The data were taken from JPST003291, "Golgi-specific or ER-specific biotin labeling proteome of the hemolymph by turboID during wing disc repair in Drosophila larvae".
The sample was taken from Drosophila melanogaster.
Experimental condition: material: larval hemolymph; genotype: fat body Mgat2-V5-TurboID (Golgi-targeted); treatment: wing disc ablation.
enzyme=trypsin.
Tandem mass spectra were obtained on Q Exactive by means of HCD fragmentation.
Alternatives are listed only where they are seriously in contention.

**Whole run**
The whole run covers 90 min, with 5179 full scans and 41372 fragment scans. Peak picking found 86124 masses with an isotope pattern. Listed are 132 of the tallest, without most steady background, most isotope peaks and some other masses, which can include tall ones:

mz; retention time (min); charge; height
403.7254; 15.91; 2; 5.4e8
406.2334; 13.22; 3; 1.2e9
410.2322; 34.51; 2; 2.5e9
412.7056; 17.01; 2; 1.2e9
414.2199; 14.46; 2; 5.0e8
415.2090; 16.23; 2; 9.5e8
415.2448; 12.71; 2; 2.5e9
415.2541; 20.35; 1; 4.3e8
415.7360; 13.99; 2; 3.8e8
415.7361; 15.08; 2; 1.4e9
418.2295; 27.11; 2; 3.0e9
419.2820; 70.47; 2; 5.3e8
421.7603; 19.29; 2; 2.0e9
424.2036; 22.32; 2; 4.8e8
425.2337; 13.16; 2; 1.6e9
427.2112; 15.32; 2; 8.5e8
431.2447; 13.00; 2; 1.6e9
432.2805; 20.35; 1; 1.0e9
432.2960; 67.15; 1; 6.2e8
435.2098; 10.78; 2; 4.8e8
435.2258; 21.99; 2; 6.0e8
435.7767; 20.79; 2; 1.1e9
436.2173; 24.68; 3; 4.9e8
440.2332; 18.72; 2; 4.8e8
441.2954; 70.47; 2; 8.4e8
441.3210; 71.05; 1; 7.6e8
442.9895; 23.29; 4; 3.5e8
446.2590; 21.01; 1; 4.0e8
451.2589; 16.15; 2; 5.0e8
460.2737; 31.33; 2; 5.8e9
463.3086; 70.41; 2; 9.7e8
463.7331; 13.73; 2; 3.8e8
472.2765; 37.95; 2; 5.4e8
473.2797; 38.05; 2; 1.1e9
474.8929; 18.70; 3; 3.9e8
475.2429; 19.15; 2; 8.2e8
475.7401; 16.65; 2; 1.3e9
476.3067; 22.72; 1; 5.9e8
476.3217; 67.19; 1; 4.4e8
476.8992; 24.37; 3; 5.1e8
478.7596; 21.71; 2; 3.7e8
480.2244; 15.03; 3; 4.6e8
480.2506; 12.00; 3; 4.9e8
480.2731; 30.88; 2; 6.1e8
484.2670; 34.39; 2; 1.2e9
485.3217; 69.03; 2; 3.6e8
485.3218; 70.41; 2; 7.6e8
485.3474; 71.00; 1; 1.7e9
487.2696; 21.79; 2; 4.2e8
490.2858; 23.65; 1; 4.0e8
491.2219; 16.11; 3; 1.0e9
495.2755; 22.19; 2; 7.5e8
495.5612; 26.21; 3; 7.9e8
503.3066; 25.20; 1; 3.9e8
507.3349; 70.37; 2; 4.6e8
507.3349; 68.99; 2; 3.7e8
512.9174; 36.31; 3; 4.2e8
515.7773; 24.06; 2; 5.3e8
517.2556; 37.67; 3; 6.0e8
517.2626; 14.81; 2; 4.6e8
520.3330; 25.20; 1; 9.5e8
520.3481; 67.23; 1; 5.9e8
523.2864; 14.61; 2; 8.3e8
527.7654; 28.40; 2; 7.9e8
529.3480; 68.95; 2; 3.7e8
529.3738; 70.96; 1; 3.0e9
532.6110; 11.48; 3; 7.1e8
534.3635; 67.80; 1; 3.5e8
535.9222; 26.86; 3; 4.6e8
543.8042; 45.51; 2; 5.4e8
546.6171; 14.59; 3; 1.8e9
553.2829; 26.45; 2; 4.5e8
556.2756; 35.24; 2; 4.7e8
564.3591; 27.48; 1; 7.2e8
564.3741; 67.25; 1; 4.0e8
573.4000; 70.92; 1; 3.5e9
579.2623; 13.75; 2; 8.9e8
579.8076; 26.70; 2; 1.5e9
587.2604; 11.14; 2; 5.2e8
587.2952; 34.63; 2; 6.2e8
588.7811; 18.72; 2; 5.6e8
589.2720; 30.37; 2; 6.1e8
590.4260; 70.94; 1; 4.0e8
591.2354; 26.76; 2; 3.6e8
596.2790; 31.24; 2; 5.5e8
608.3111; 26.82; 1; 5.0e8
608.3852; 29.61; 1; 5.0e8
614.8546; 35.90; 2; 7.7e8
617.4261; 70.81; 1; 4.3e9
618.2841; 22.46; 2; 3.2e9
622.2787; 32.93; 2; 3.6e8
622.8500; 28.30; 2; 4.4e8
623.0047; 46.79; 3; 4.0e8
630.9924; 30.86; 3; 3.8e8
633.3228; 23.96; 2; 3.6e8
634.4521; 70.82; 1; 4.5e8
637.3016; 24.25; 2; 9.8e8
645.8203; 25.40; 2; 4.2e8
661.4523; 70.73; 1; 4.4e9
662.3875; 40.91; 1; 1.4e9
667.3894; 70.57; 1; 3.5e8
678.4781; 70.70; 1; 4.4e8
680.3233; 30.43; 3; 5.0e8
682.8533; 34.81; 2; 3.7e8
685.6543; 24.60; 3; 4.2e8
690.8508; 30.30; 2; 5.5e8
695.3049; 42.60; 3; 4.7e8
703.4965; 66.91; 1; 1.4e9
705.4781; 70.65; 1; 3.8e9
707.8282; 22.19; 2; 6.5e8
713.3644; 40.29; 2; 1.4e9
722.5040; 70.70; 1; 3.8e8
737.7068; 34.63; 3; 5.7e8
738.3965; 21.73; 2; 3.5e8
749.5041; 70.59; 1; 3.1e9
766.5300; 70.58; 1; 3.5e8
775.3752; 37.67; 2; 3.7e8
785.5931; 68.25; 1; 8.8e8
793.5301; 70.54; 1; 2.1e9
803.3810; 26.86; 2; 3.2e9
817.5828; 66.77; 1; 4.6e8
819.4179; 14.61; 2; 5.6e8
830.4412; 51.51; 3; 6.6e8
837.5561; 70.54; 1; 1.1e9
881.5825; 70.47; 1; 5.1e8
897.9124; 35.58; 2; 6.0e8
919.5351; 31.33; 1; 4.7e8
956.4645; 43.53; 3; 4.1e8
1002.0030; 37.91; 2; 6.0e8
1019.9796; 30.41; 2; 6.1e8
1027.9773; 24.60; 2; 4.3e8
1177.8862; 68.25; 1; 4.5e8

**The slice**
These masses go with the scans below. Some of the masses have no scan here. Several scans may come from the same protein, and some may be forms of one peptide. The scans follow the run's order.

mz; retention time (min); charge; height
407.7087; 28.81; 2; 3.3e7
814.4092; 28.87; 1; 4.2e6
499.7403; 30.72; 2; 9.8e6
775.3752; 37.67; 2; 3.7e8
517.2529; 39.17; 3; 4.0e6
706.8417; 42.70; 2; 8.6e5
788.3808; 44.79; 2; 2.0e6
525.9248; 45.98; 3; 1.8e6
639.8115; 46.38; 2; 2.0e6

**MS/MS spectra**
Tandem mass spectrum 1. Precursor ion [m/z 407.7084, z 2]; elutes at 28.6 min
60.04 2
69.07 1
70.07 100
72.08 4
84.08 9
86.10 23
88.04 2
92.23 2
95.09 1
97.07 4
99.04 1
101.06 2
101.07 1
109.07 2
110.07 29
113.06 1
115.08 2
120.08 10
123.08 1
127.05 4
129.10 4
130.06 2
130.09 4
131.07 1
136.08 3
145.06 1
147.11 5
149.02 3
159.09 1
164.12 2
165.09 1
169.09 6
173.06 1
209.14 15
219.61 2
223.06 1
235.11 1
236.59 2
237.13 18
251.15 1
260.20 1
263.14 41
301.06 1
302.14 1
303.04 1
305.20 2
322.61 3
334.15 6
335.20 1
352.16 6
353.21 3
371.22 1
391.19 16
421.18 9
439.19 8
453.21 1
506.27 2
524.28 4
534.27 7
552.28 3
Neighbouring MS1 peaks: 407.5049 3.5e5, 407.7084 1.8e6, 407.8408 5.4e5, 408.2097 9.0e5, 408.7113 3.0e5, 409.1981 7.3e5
Marked peaks:
m/z 263.14: y2+ +PF
m/z 237.13: b2+ +HV
m/z 352.16: b3+ +D
m/z 439.19: b4+ +S
m/z 552.28: b5+ +L
m/z 334.15: b3-H2O+
m/z 421.18: b4-H2O+
m/z 534.27: b5-H2O+
m/z 209.14: a2+
m/z 524.28: a5+
m/z 302.14: int(VDS)
m/z 60.04: S immonium
m/z 70.07: P immonium
m/z 72.08: V immonium
m/z 86.10: L/I immonium
m/z 88.04: D immonium
m/z 110.07: H immonium
m/z 120.08: F immonium
Candidates, best first:
1. HVDSLPF - 75%
Source protein: Larval serum protein 1 alpha chain (Lsp1alpha, P11995), if the peptide is right

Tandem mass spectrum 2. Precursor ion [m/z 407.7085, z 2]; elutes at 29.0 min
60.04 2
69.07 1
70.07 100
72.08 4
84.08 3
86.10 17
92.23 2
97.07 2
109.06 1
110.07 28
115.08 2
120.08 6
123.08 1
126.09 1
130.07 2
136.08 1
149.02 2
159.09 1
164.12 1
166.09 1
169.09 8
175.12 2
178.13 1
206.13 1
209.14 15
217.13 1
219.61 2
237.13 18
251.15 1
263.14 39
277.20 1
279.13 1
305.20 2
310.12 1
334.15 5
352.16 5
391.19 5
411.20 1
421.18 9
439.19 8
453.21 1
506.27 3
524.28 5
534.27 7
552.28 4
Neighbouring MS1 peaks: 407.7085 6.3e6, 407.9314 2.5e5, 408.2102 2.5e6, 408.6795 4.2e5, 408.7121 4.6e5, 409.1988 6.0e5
Marked peaks:
m/z 166.09: y1+ +F
m/z 263.14: y2+ +P
m/z 237.13: b2+ +HV
m/z 352.16: b3+ +D
m/z 439.19: b4+ +S
m/z 552.28: b5+ +L
m/z 334.15: b3-H2O+
m/z 421.18: b4-H2O+
m/z 534.27: b5-H2O+
m/z 209.14: a2+
m/z 411.20: a4+
m/z 524.28: a5+
m/z 60.04: S immonium
m/z 70.07: P immonium
m/z 72.08: V immonium
m/z 86.10: L/I immonium
m/z 110.07: H immonium
m/z 120.08: F immonium
Candidates, best first:
1. HVDSLPF - 95%
Source protein: Larval serum protein 1 alpha chain (Lsp1alpha, P11995)

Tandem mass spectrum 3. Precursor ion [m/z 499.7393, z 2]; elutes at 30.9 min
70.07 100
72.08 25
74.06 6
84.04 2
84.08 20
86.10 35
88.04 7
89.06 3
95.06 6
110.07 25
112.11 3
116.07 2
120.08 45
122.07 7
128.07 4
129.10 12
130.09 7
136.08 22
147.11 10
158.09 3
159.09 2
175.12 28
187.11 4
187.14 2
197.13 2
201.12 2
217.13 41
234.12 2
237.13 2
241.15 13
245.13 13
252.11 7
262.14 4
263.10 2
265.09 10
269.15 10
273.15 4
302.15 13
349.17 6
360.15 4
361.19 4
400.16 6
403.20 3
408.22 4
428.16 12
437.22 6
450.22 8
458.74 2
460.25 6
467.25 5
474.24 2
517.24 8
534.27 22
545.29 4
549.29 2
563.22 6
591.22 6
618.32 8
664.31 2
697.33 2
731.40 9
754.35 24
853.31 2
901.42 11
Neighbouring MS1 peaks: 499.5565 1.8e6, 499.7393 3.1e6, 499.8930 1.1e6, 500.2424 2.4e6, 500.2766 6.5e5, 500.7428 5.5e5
Marked peaks:
m/z 175.12: y1+ +R
m/z 437.22: y3+ +FD
m/z 534.27: y4+ +P
m/z 697.33: y5+ +Y
m/z 349.17: y5++
m/z 754.35: y6+ +G
m/z 901.42: y7+ +F
m/z 245.13: b2+ +PF
m/z 302.15: b3+ +G
m/z 158.09: y1-NH3+
m/z 517.24: y4-NH3+
m/z 217.13: a2+
m/z 263.10: int(FD)
m/z 360.15: int(PFD)
m/z 70.07: P immonium
m/z 88.04: D immonium
m/z 120.08: F immonium
m/z 136.08: Y immonium
Candidates, best first:
1. PFGYPFDR - 99%
Source protein: Larval serum protein 1 alpha chain (Lsp1alpha, P11995) (or a close relative)

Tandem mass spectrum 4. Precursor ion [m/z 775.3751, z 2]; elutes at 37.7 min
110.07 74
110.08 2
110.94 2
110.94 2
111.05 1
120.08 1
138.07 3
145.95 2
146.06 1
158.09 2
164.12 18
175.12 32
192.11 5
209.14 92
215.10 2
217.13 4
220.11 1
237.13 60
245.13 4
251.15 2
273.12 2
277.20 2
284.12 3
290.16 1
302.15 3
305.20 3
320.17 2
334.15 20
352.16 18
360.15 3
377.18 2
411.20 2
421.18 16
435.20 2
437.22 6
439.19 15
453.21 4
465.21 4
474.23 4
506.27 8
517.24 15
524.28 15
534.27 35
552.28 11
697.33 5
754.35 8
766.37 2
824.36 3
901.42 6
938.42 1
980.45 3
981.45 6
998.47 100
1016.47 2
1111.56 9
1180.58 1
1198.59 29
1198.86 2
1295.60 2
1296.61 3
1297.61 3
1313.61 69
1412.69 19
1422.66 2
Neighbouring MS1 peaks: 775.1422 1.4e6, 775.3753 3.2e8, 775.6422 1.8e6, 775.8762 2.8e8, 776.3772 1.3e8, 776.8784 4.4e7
Against scan 3, the neutral mass is about 551.27 Da heavier. The peaks in common include that scan's y1+, y3+, y4+, y5+, y6+ and y7+.
Marked peaks:
m/z 175.12: y1+ +R
m/z 437.22: y3+ +FD
m/z 534.27: y4+ +P
m/z 697.33: y5+ +Y
m/z 754.35: y6+ +G
m/z 901.42: y7+ +F
m/z 998.47: y8+ +P
m/z 1111.56: y9+ +L
m/z 1198.59: y10+ +S
m/z 1313.61: y11+ +D
m/z 1412.69: y12+ +V
m/z 237.13: b2+ +HV
m/z 352.16: b3+ +D
m/z 439.19: b4+ +S
m/z 552.28: b5+ +L
m/z 158.09: y1-NH3+
m/z 273.12: y2-NH3+
m/z 517.24: y4-NH3+
m/z 981.45: y8-NH3+
m/z 1180.58: y10-H2O+
m/z 1295.60: y11-H2O+
m/z 334.15: b3-H2O+
m/z 421.18: b4-H2O+
m/z 209.14: a2+
m/z 411.20: a4+
m/z 524.28: a5+
m/z 766.37: parent-H2O++
m/z 215.10: int(VD)
m/z 217.13: int(PF-CO)
m/z 245.13: int(PF)
m/z 360.15: int(PFD)
m/z 465.21: int(PFGY)
m/z 110.07: H immonium
m/z 120.08: F immonium
m/z 1296.61: y11-H2O+ isotope
m/z 1297.61: y11-H2O+ 2nd isotope
Candidates, best first:
1. HVDSLPFGYPFDR - 99%
Source protein: Larval serum protein 1 alpha chain (Lsp1alpha, P11995)

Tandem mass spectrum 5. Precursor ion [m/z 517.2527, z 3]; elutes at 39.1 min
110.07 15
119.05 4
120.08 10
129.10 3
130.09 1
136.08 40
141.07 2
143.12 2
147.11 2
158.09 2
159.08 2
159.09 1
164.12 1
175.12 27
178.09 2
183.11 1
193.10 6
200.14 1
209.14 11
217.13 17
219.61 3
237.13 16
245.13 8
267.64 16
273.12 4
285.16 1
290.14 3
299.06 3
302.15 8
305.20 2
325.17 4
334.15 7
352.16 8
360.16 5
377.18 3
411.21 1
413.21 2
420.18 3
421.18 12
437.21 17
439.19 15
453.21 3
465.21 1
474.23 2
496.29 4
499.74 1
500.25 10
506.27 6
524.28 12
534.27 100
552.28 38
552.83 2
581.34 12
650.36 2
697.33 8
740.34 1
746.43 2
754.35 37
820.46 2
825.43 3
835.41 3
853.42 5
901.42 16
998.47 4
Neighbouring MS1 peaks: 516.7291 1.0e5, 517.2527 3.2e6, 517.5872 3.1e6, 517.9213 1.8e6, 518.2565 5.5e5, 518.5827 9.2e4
The same neutral mass as scan 4, in a different charge state. Shared peaks include that scan's b5+, y1+, y3+, y4+, y5+, y6+, y7+ and y8+.
Marked peaks:
m/z 175.12: y1+ +R
m/z 290.14: y2+ +D
m/z 437.21: y3+ +F
m/z 534.27: y4+ +P
m/z 267.64: y4++
m/z 697.33: y5+ +Y
m/z 754.35: y6+ +G
m/z 901.42: y7+ +F
m/z 998.47: y8+ +P
m/z 499.74: y8++
m/z 237.13: b2+ +HV
m/z 352.16: b3+ +D
m/z 439.19: b4+ +S
m/z 552.28: b5+ +L
m/z 325.17: b6++ +P
m/z 853.42: b8+ +FG
m/z 158.09: y1-NH3+
m/z 273.12: y2-NH3+
m/z 420.18: y3-NH3+
m/z 334.15: b3-H2O+
m/z 421.18: b4-H2O+
m/z 835.41: b8-H2O+
m/z 209.14: a2+
m/z 524.28: a5+
m/z 825.43: a8+
m/z 217.13: int(PF-CO)
m/z 245.13: int(PF)
m/z 302.15: int(PFG)
m/z 360.16: int(PFD)
m/z 465.21: int(PFGY)
m/z 110.07: H immonium
m/z 120.08: F immonium
m/z 136.08: Y immonium
Candidates, best first:
1. HVDSLPFGYPFDR - 99%
Source protein: Larval serum protein 1 alpha chain (Lsp1alpha, P11995)

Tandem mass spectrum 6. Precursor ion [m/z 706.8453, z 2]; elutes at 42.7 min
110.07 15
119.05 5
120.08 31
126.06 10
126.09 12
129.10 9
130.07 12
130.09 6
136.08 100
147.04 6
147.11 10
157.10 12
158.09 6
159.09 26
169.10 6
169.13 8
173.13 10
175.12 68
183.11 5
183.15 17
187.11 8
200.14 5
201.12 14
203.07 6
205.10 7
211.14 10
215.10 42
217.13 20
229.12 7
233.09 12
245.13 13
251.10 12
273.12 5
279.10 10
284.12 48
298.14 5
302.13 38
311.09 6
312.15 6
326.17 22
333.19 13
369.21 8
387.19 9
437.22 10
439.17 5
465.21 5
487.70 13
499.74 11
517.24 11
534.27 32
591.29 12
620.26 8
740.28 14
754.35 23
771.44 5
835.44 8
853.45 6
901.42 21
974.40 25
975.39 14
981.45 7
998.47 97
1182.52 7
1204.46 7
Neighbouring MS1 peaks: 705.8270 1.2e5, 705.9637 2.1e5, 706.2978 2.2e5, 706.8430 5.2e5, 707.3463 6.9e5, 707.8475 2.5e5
Against scan 4, this peptide measures about 137.06 Da lighter. Recurring here: scan 4's y1+, y3+, y4+, y6+, y7+ and y8+. Moved by the same mass: that scan's b3+ to 215.10 (b2+ here), b4+ to 302.13 (b3+ here).
Marked peaks:
m/z 175.12: y1+ +R
m/z 437.22: y3+ +FD
m/z 534.27: y4+ +P
m/z 754.35: y6+ +GY
m/z 901.42: y7+ +F
m/z 998.47: y8+ +P
m/z 499.74: y8++
m/z 215.10: b2+ +VD
m/z 302.13: b3+ +S
m/z 158.09: y1-NH3+
m/z 273.12: y2-NH3+
m/z 517.24: y4-NH3+
m/z 981.45: y8-NH3+
m/z 591.29: y10-NH3++
m/z 284.12: b3-H2O+
m/z 187.11: a2+
m/z 173.13: int(SL-CO)
m/z 183.11: int(SL-H2O)
m/z 183.15: int(LP-CO)
m/z 201.12: int(SL)
m/z 203.07: int(DS)
m/z 211.14: int(LP)
m/z 217.13: int(PF-CO)
m/z 245.13: int(PF)
m/z 465.21: int(PFGY)
m/z 120.08: F immonium
m/z 136.08: Y immonium
Candidates, best first:
1. VDSLPFGYPFDR - 99%
Source protein: Larval serum protein 1 alpha chain (Lsp1alpha, P11995) (or a close relative)

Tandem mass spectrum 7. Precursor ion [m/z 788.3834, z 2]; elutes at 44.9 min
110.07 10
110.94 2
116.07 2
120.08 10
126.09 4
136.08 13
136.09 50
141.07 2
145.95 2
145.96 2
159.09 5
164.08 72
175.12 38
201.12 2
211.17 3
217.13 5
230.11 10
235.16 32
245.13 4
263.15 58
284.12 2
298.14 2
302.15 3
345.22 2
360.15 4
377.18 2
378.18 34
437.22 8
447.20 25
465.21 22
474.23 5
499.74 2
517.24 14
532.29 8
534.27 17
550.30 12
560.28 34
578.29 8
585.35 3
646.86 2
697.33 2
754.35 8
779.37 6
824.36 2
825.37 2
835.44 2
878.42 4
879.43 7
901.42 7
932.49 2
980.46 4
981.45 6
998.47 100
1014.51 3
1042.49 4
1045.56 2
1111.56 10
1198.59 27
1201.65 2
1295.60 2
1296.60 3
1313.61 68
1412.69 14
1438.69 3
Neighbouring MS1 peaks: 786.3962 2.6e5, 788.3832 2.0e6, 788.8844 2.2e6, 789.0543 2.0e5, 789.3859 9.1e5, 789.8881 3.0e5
Compared with scan 5, the neutral mass is about 26.02 Da heavier. The peaks in common include scan 5's y1+, y3+, y4+, y5+, y6+, y7+, y8+ and y8++. Shifted by that mass: scan 5's b2+ to 263.15, b3+ to 378.18, b4+ to 465.21, b5+ to 578.29, b8+ to 879.43.
Marked peaks:
m/z 175.12: y1+ +R
m/z 437.22: y3+ +FD
m/z 534.27: y4+ +P
m/z 697.33: y5+ +Y
m/z 754.35: y6+ +G
m/z 901.42: y7+ +F
m/z 998.47: y8+ +P
m/z 499.74: y8++
m/z 1111.56: y9+ +L
m/z 1198.59: y10+ +S
m/z 1313.61: y11+ +D
m/z 1412.69: y12+ +V
m/z 164.08: b1+ +(+26)-H
m/z 263.15: b2+ +V
m/z 378.18: b3+ +D
m/z 465.21: b4+ +S
m/z 578.29: b5+ +L
m/z 879.43: b8+ +PFG
m/z 1042.49: b9+ +Y
m/z 517.24: y4-NH3+
m/z 980.46: y8-H2O+
m/z 981.45: y8-NH3+
m/z 1295.60: y11-H2O+
m/z 447.20: b4-H2O+
m/z 560.28: b5-H2O+
m/z 136.09: a1+
m/z 235.16: a2+
m/z 550.30: a5+
m/z 1014.51: a9+
m/z 779.37: parent-H2O++
m/z 201.12: int(SL)
m/z 217.13: int(PF-CO)
m/z 245.13: int(PF)
m/z 302.15: int(PFG)
m/z 360.15: int(PFD)
m/z 110.07: H immonium
m/z 120.08: F immonium
m/z 136.08: Y immonium
m/z 1296.60: y11-H2O+ isotope
Candidates, best first:
1. (+26)-HVDSLPFGYPFDR - 85%
Source protein: Larval serum protein 1 alpha chain (Lsp1alpha, P11995)

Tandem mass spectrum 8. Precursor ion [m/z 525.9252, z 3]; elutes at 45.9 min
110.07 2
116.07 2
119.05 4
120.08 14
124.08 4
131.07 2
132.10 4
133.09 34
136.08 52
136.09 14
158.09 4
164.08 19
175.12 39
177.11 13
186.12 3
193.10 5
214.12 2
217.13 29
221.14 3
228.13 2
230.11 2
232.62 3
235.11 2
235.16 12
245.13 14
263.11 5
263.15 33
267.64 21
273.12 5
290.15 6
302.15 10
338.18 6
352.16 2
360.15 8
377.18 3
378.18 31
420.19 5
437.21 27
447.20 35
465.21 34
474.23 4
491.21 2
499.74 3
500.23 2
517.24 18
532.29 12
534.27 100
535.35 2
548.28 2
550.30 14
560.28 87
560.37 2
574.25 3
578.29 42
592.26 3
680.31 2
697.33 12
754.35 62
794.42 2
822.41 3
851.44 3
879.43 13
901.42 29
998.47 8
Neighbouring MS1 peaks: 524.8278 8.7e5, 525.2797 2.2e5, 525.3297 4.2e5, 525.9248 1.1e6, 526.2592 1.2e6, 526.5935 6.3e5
Same neutral mass as scan 7, in a different charge state. Shared peaks include that scan's y1+, y3+, y4+, y5+, y6+, y7+, y8+ and y8++.
Marked peaks:
m/z 175.12: y1+ +R
m/z 290.15: y2+ +D
m/z 437.21: y3+ +F
m/z 534.27: y4+ +P
m/z 267.64: y4++
m/z 697.33: y5+ +Y
m/z 754.35: y6+ +G
m/z 901.42: y7+ +F
m/z 998.47: y8+ +P
m/z 499.74: y8++
m/z 164.08: b1+ +(+26)-H
m/z 263.15: b2+ +V
m/z 378.18: b3+ +D
m/z 465.21: b4+ +S
m/z 578.29: b5+ +L
m/z 338.18: b6++ +P
m/z 822.41: b7+ +F
m/z 879.43: b8+ +G
m/z 158.09: y1-NH3+
m/z 273.12: y2-NH3+
m/z 420.19: y3-NH3+
m/z 517.24: y4-NH3+
m/z 680.31: y5-NH3+
m/z 447.20: b4-H2O+
m/z 560.28: b5-H2O+
m/z 136.09: a1+
m/z 235.16: a2+
m/z 550.30: a5+
m/z 794.42: a7+
m/z 851.44: a8+
m/z 217.13: int(PF-CO)
m/z 245.13: int(PF)
m/z 302.15: int(PFG)
m/z 360.15: int(PFD)
m/z 110.07: H immonium
m/z 120.08: F immonium
m/z 136.08: Y immonium
Candidates, best first:
1. (+26)-HVDSLPFGYPFDR - 90%
Source protein: Larval serum protein 1 alpha chain (Lsp1alpha, P11995)

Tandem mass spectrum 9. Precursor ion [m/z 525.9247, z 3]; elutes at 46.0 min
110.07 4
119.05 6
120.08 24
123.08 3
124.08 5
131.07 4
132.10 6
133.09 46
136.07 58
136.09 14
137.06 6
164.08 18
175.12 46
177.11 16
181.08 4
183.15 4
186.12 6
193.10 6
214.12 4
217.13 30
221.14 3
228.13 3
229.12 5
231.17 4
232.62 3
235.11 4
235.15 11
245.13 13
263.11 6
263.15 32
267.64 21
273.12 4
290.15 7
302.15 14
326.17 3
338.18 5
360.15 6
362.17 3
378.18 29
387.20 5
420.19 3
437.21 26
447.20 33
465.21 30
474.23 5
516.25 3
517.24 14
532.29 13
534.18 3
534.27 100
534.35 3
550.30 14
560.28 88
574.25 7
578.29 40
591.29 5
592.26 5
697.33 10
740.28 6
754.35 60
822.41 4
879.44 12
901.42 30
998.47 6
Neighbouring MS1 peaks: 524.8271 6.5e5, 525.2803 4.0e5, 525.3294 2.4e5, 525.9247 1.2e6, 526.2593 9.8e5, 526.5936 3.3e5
Same neutral mass as scan 7, at another charge. The peaks in common include scan 7's b8+, y1+, y3+, y4+, y5+, y6+, y7+ and y8+.
Marked peaks:
m/z 175.12: y1+ +R
m/z 290.15: y2+ +D
m/z 437.21: y3+ +F
m/z 534.27: y4+ +P
m/z 267.64: y4++
m/z 697.33: y5+ +Y
m/z 754.35: y6+ +G
m/z 901.42: y7+ +F
m/z 998.47: y8+ +P
m/z 164.08: b1+ +(+26)-H
m/z 263.15: b2+ +V
m/z 378.18: b3+ +D
m/z 465.21: b4+ +S
m/z 578.29: b5+ +L
m/z 338.18: b6++ +P
m/z 822.41: b7+ +F
m/z 879.44: b8+ +G
m/z 273.12: y2-NH3+
m/z 420.19: y3-NH3+
m/z 516.25: y4-H2O+
m/z 517.24: y4-NH3+
m/z 591.29: y10-NH3++
m/z 447.20: b4-H2O+
m/z 560.28: b5-H2O+
m/z 136.09: a1+
m/z 235.15: a2+
m/z 550.30: a5+
m/z 217.13: int(PF-CO)
m/z 245.13: int(PF)
m/z 302.15: int(PFG)
m/z 360.15: int(PFD)
m/z 110.07: H immonium
m/z 120.08: F immonium
m/z 136.07: Y immonium
Candidates, best first:
1. (+26)-HVDSLPFGYPFDR - 85%
Source protein: Larval serum protein 1 alpha chain (Lsp1alpha, P11995)

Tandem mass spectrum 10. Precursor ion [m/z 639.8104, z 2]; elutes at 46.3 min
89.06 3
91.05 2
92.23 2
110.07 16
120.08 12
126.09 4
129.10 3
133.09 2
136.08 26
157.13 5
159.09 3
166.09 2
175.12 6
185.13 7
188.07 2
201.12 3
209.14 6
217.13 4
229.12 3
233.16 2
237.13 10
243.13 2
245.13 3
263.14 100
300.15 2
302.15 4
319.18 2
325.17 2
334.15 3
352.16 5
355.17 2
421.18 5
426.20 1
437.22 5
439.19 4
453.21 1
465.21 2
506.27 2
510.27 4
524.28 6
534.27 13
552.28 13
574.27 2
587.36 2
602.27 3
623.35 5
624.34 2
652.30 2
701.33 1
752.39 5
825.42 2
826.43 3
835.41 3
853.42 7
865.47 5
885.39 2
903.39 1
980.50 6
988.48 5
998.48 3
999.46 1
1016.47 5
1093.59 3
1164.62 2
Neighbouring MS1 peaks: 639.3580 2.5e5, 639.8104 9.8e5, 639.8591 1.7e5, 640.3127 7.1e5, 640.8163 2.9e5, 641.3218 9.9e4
Compared with scan 4, this peptide measures about 271.13 Da lighter. Recurring here: scan 4's b2+, b3+, b4+ and b5+. Shifted by that mass: scan 4's y3+ to 166.09 (y1+ here), y4+ to 263.14 (y2+ here), y5+ to 426.20 (y3+ here).
Marked peaks:
m/z 166.09: y1+ +F
m/z 263.14: y2+ +P
m/z 426.20: y3+ +Y
m/z 237.13: b2+ +HV
m/z 352.16: b3+ +D
m/z 439.19: b4+ +S
m/z 552.28: b5+ +L
m/z 325.17: b6++ +P
m/z 853.42: b8+ +FG
m/z 1016.47: b9+ +Y
m/z 245.13: y2-H2O+
m/z 465.21: y4-H2O+
m/z 334.15: b3-H2O+
m/z 421.18: b4-H2O+
m/z 534.27: b5-H2O+
m/z 835.41: b8-H2O+
m/z 998.48: b9-H2O+
m/z 209.14: a2+
m/z 524.28: a5+
m/z 825.42: a8+
m/z 988.48: a9+
m/z 201.12: int(SL)
m/z 302.15: int(PFG)
m/z 110.07: H immonium
m/z 120.08: F immonium
m/z 136.08: Y immonium
Candidates, best first:
1. HVDSLPFGYPF - 99%
Source protein: Larval serum protein 1 alpha chain (Lsp1alpha, P11995)

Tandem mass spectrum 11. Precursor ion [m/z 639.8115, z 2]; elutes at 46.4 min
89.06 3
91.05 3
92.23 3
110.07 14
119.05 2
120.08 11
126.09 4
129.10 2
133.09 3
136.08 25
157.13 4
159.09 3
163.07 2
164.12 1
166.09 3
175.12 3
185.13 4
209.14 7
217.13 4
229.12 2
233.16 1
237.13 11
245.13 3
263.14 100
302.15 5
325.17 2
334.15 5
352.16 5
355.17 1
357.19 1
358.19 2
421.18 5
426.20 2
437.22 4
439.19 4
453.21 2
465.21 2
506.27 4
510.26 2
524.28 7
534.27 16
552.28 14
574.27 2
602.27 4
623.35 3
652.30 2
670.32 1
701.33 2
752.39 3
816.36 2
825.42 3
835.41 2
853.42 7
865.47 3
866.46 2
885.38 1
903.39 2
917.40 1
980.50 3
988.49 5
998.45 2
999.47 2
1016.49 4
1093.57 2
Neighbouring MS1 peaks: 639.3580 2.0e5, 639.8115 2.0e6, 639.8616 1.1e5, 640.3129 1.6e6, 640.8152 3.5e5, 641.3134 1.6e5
Same precursor as scan 10 and at about the same time. Shared peaks include scan 10's b4+, b5+, b6++, b8+, b9+, y1+, y2+ and y3+.
Marked peaks:
m/z 166.09: y1+ +F
m/z 263.14: y2+ +P
m/z 426.20: y3+ +Y
m/z 237.13: b2+ +HV
m/z 352.16: b3+ +D
m/z 439.19: b4+ +S
m/z 552.28: b5+ +L
m/z 325.17: b6++ +P
m/z 853.42: b8+ +FG
m/z 1016.49: b9+ +Y
m/z 245.13: y2-H2O+
m/z 465.21: y4-H2O+
m/z 334.15: b3-H2O+
m/z 421.18: b4-H2O+
m/z 534.27: b5-H2O+
m/z 835.41: b8-H2O+
m/z 209.14: a2+
m/z 524.28: a5+
m/z 825.42: a8+
m/z 988.49: a9+
m/z 302.15: int(PFG)
m/z 110.07: H immonium
m/z 120.08: F immonium
m/z 136.08: Y immonium
Candidates, best first:
1. HVDSLPFGYPF - 99%
Source protein: Larval serum protein 1 alpha chain (Lsp1alpha, P11995)

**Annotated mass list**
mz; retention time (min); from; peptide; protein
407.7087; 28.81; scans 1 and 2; HVDSLPF; Lsp1alpha
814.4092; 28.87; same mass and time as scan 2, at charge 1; HVDSLPF; Lsp1alpha
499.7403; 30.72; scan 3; PFGYPFDR; Lsp1alpha (or a close relative)
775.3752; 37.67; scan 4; HVDSLPFGYPFDR; Lsp1alpha
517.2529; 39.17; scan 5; HVDSLPFGYPFDR; Lsp1alpha
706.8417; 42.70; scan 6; VDSLPFGYPFDR; Lsp1alpha (or a close relative)
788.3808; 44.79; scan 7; (+26)-HVDSLPFGYPFDR; Lsp1alpha
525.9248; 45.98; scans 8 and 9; (+26)-HVDSLPFGYPFDR; Lsp1alpha
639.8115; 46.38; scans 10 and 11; HVDSLPFGYPF; Lsp1alpha

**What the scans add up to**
- Scans 2, 3, 4, 5, 6, 7, 8, 9, 10 and 11: 5 peptides of Larval serum protein 1 alpha chain (Lsp1alpha, P11995). These scans cover residues 749-761 of its 816 residues. 2 of the peptides could also come from a close relative. Scan 1 may belong here too.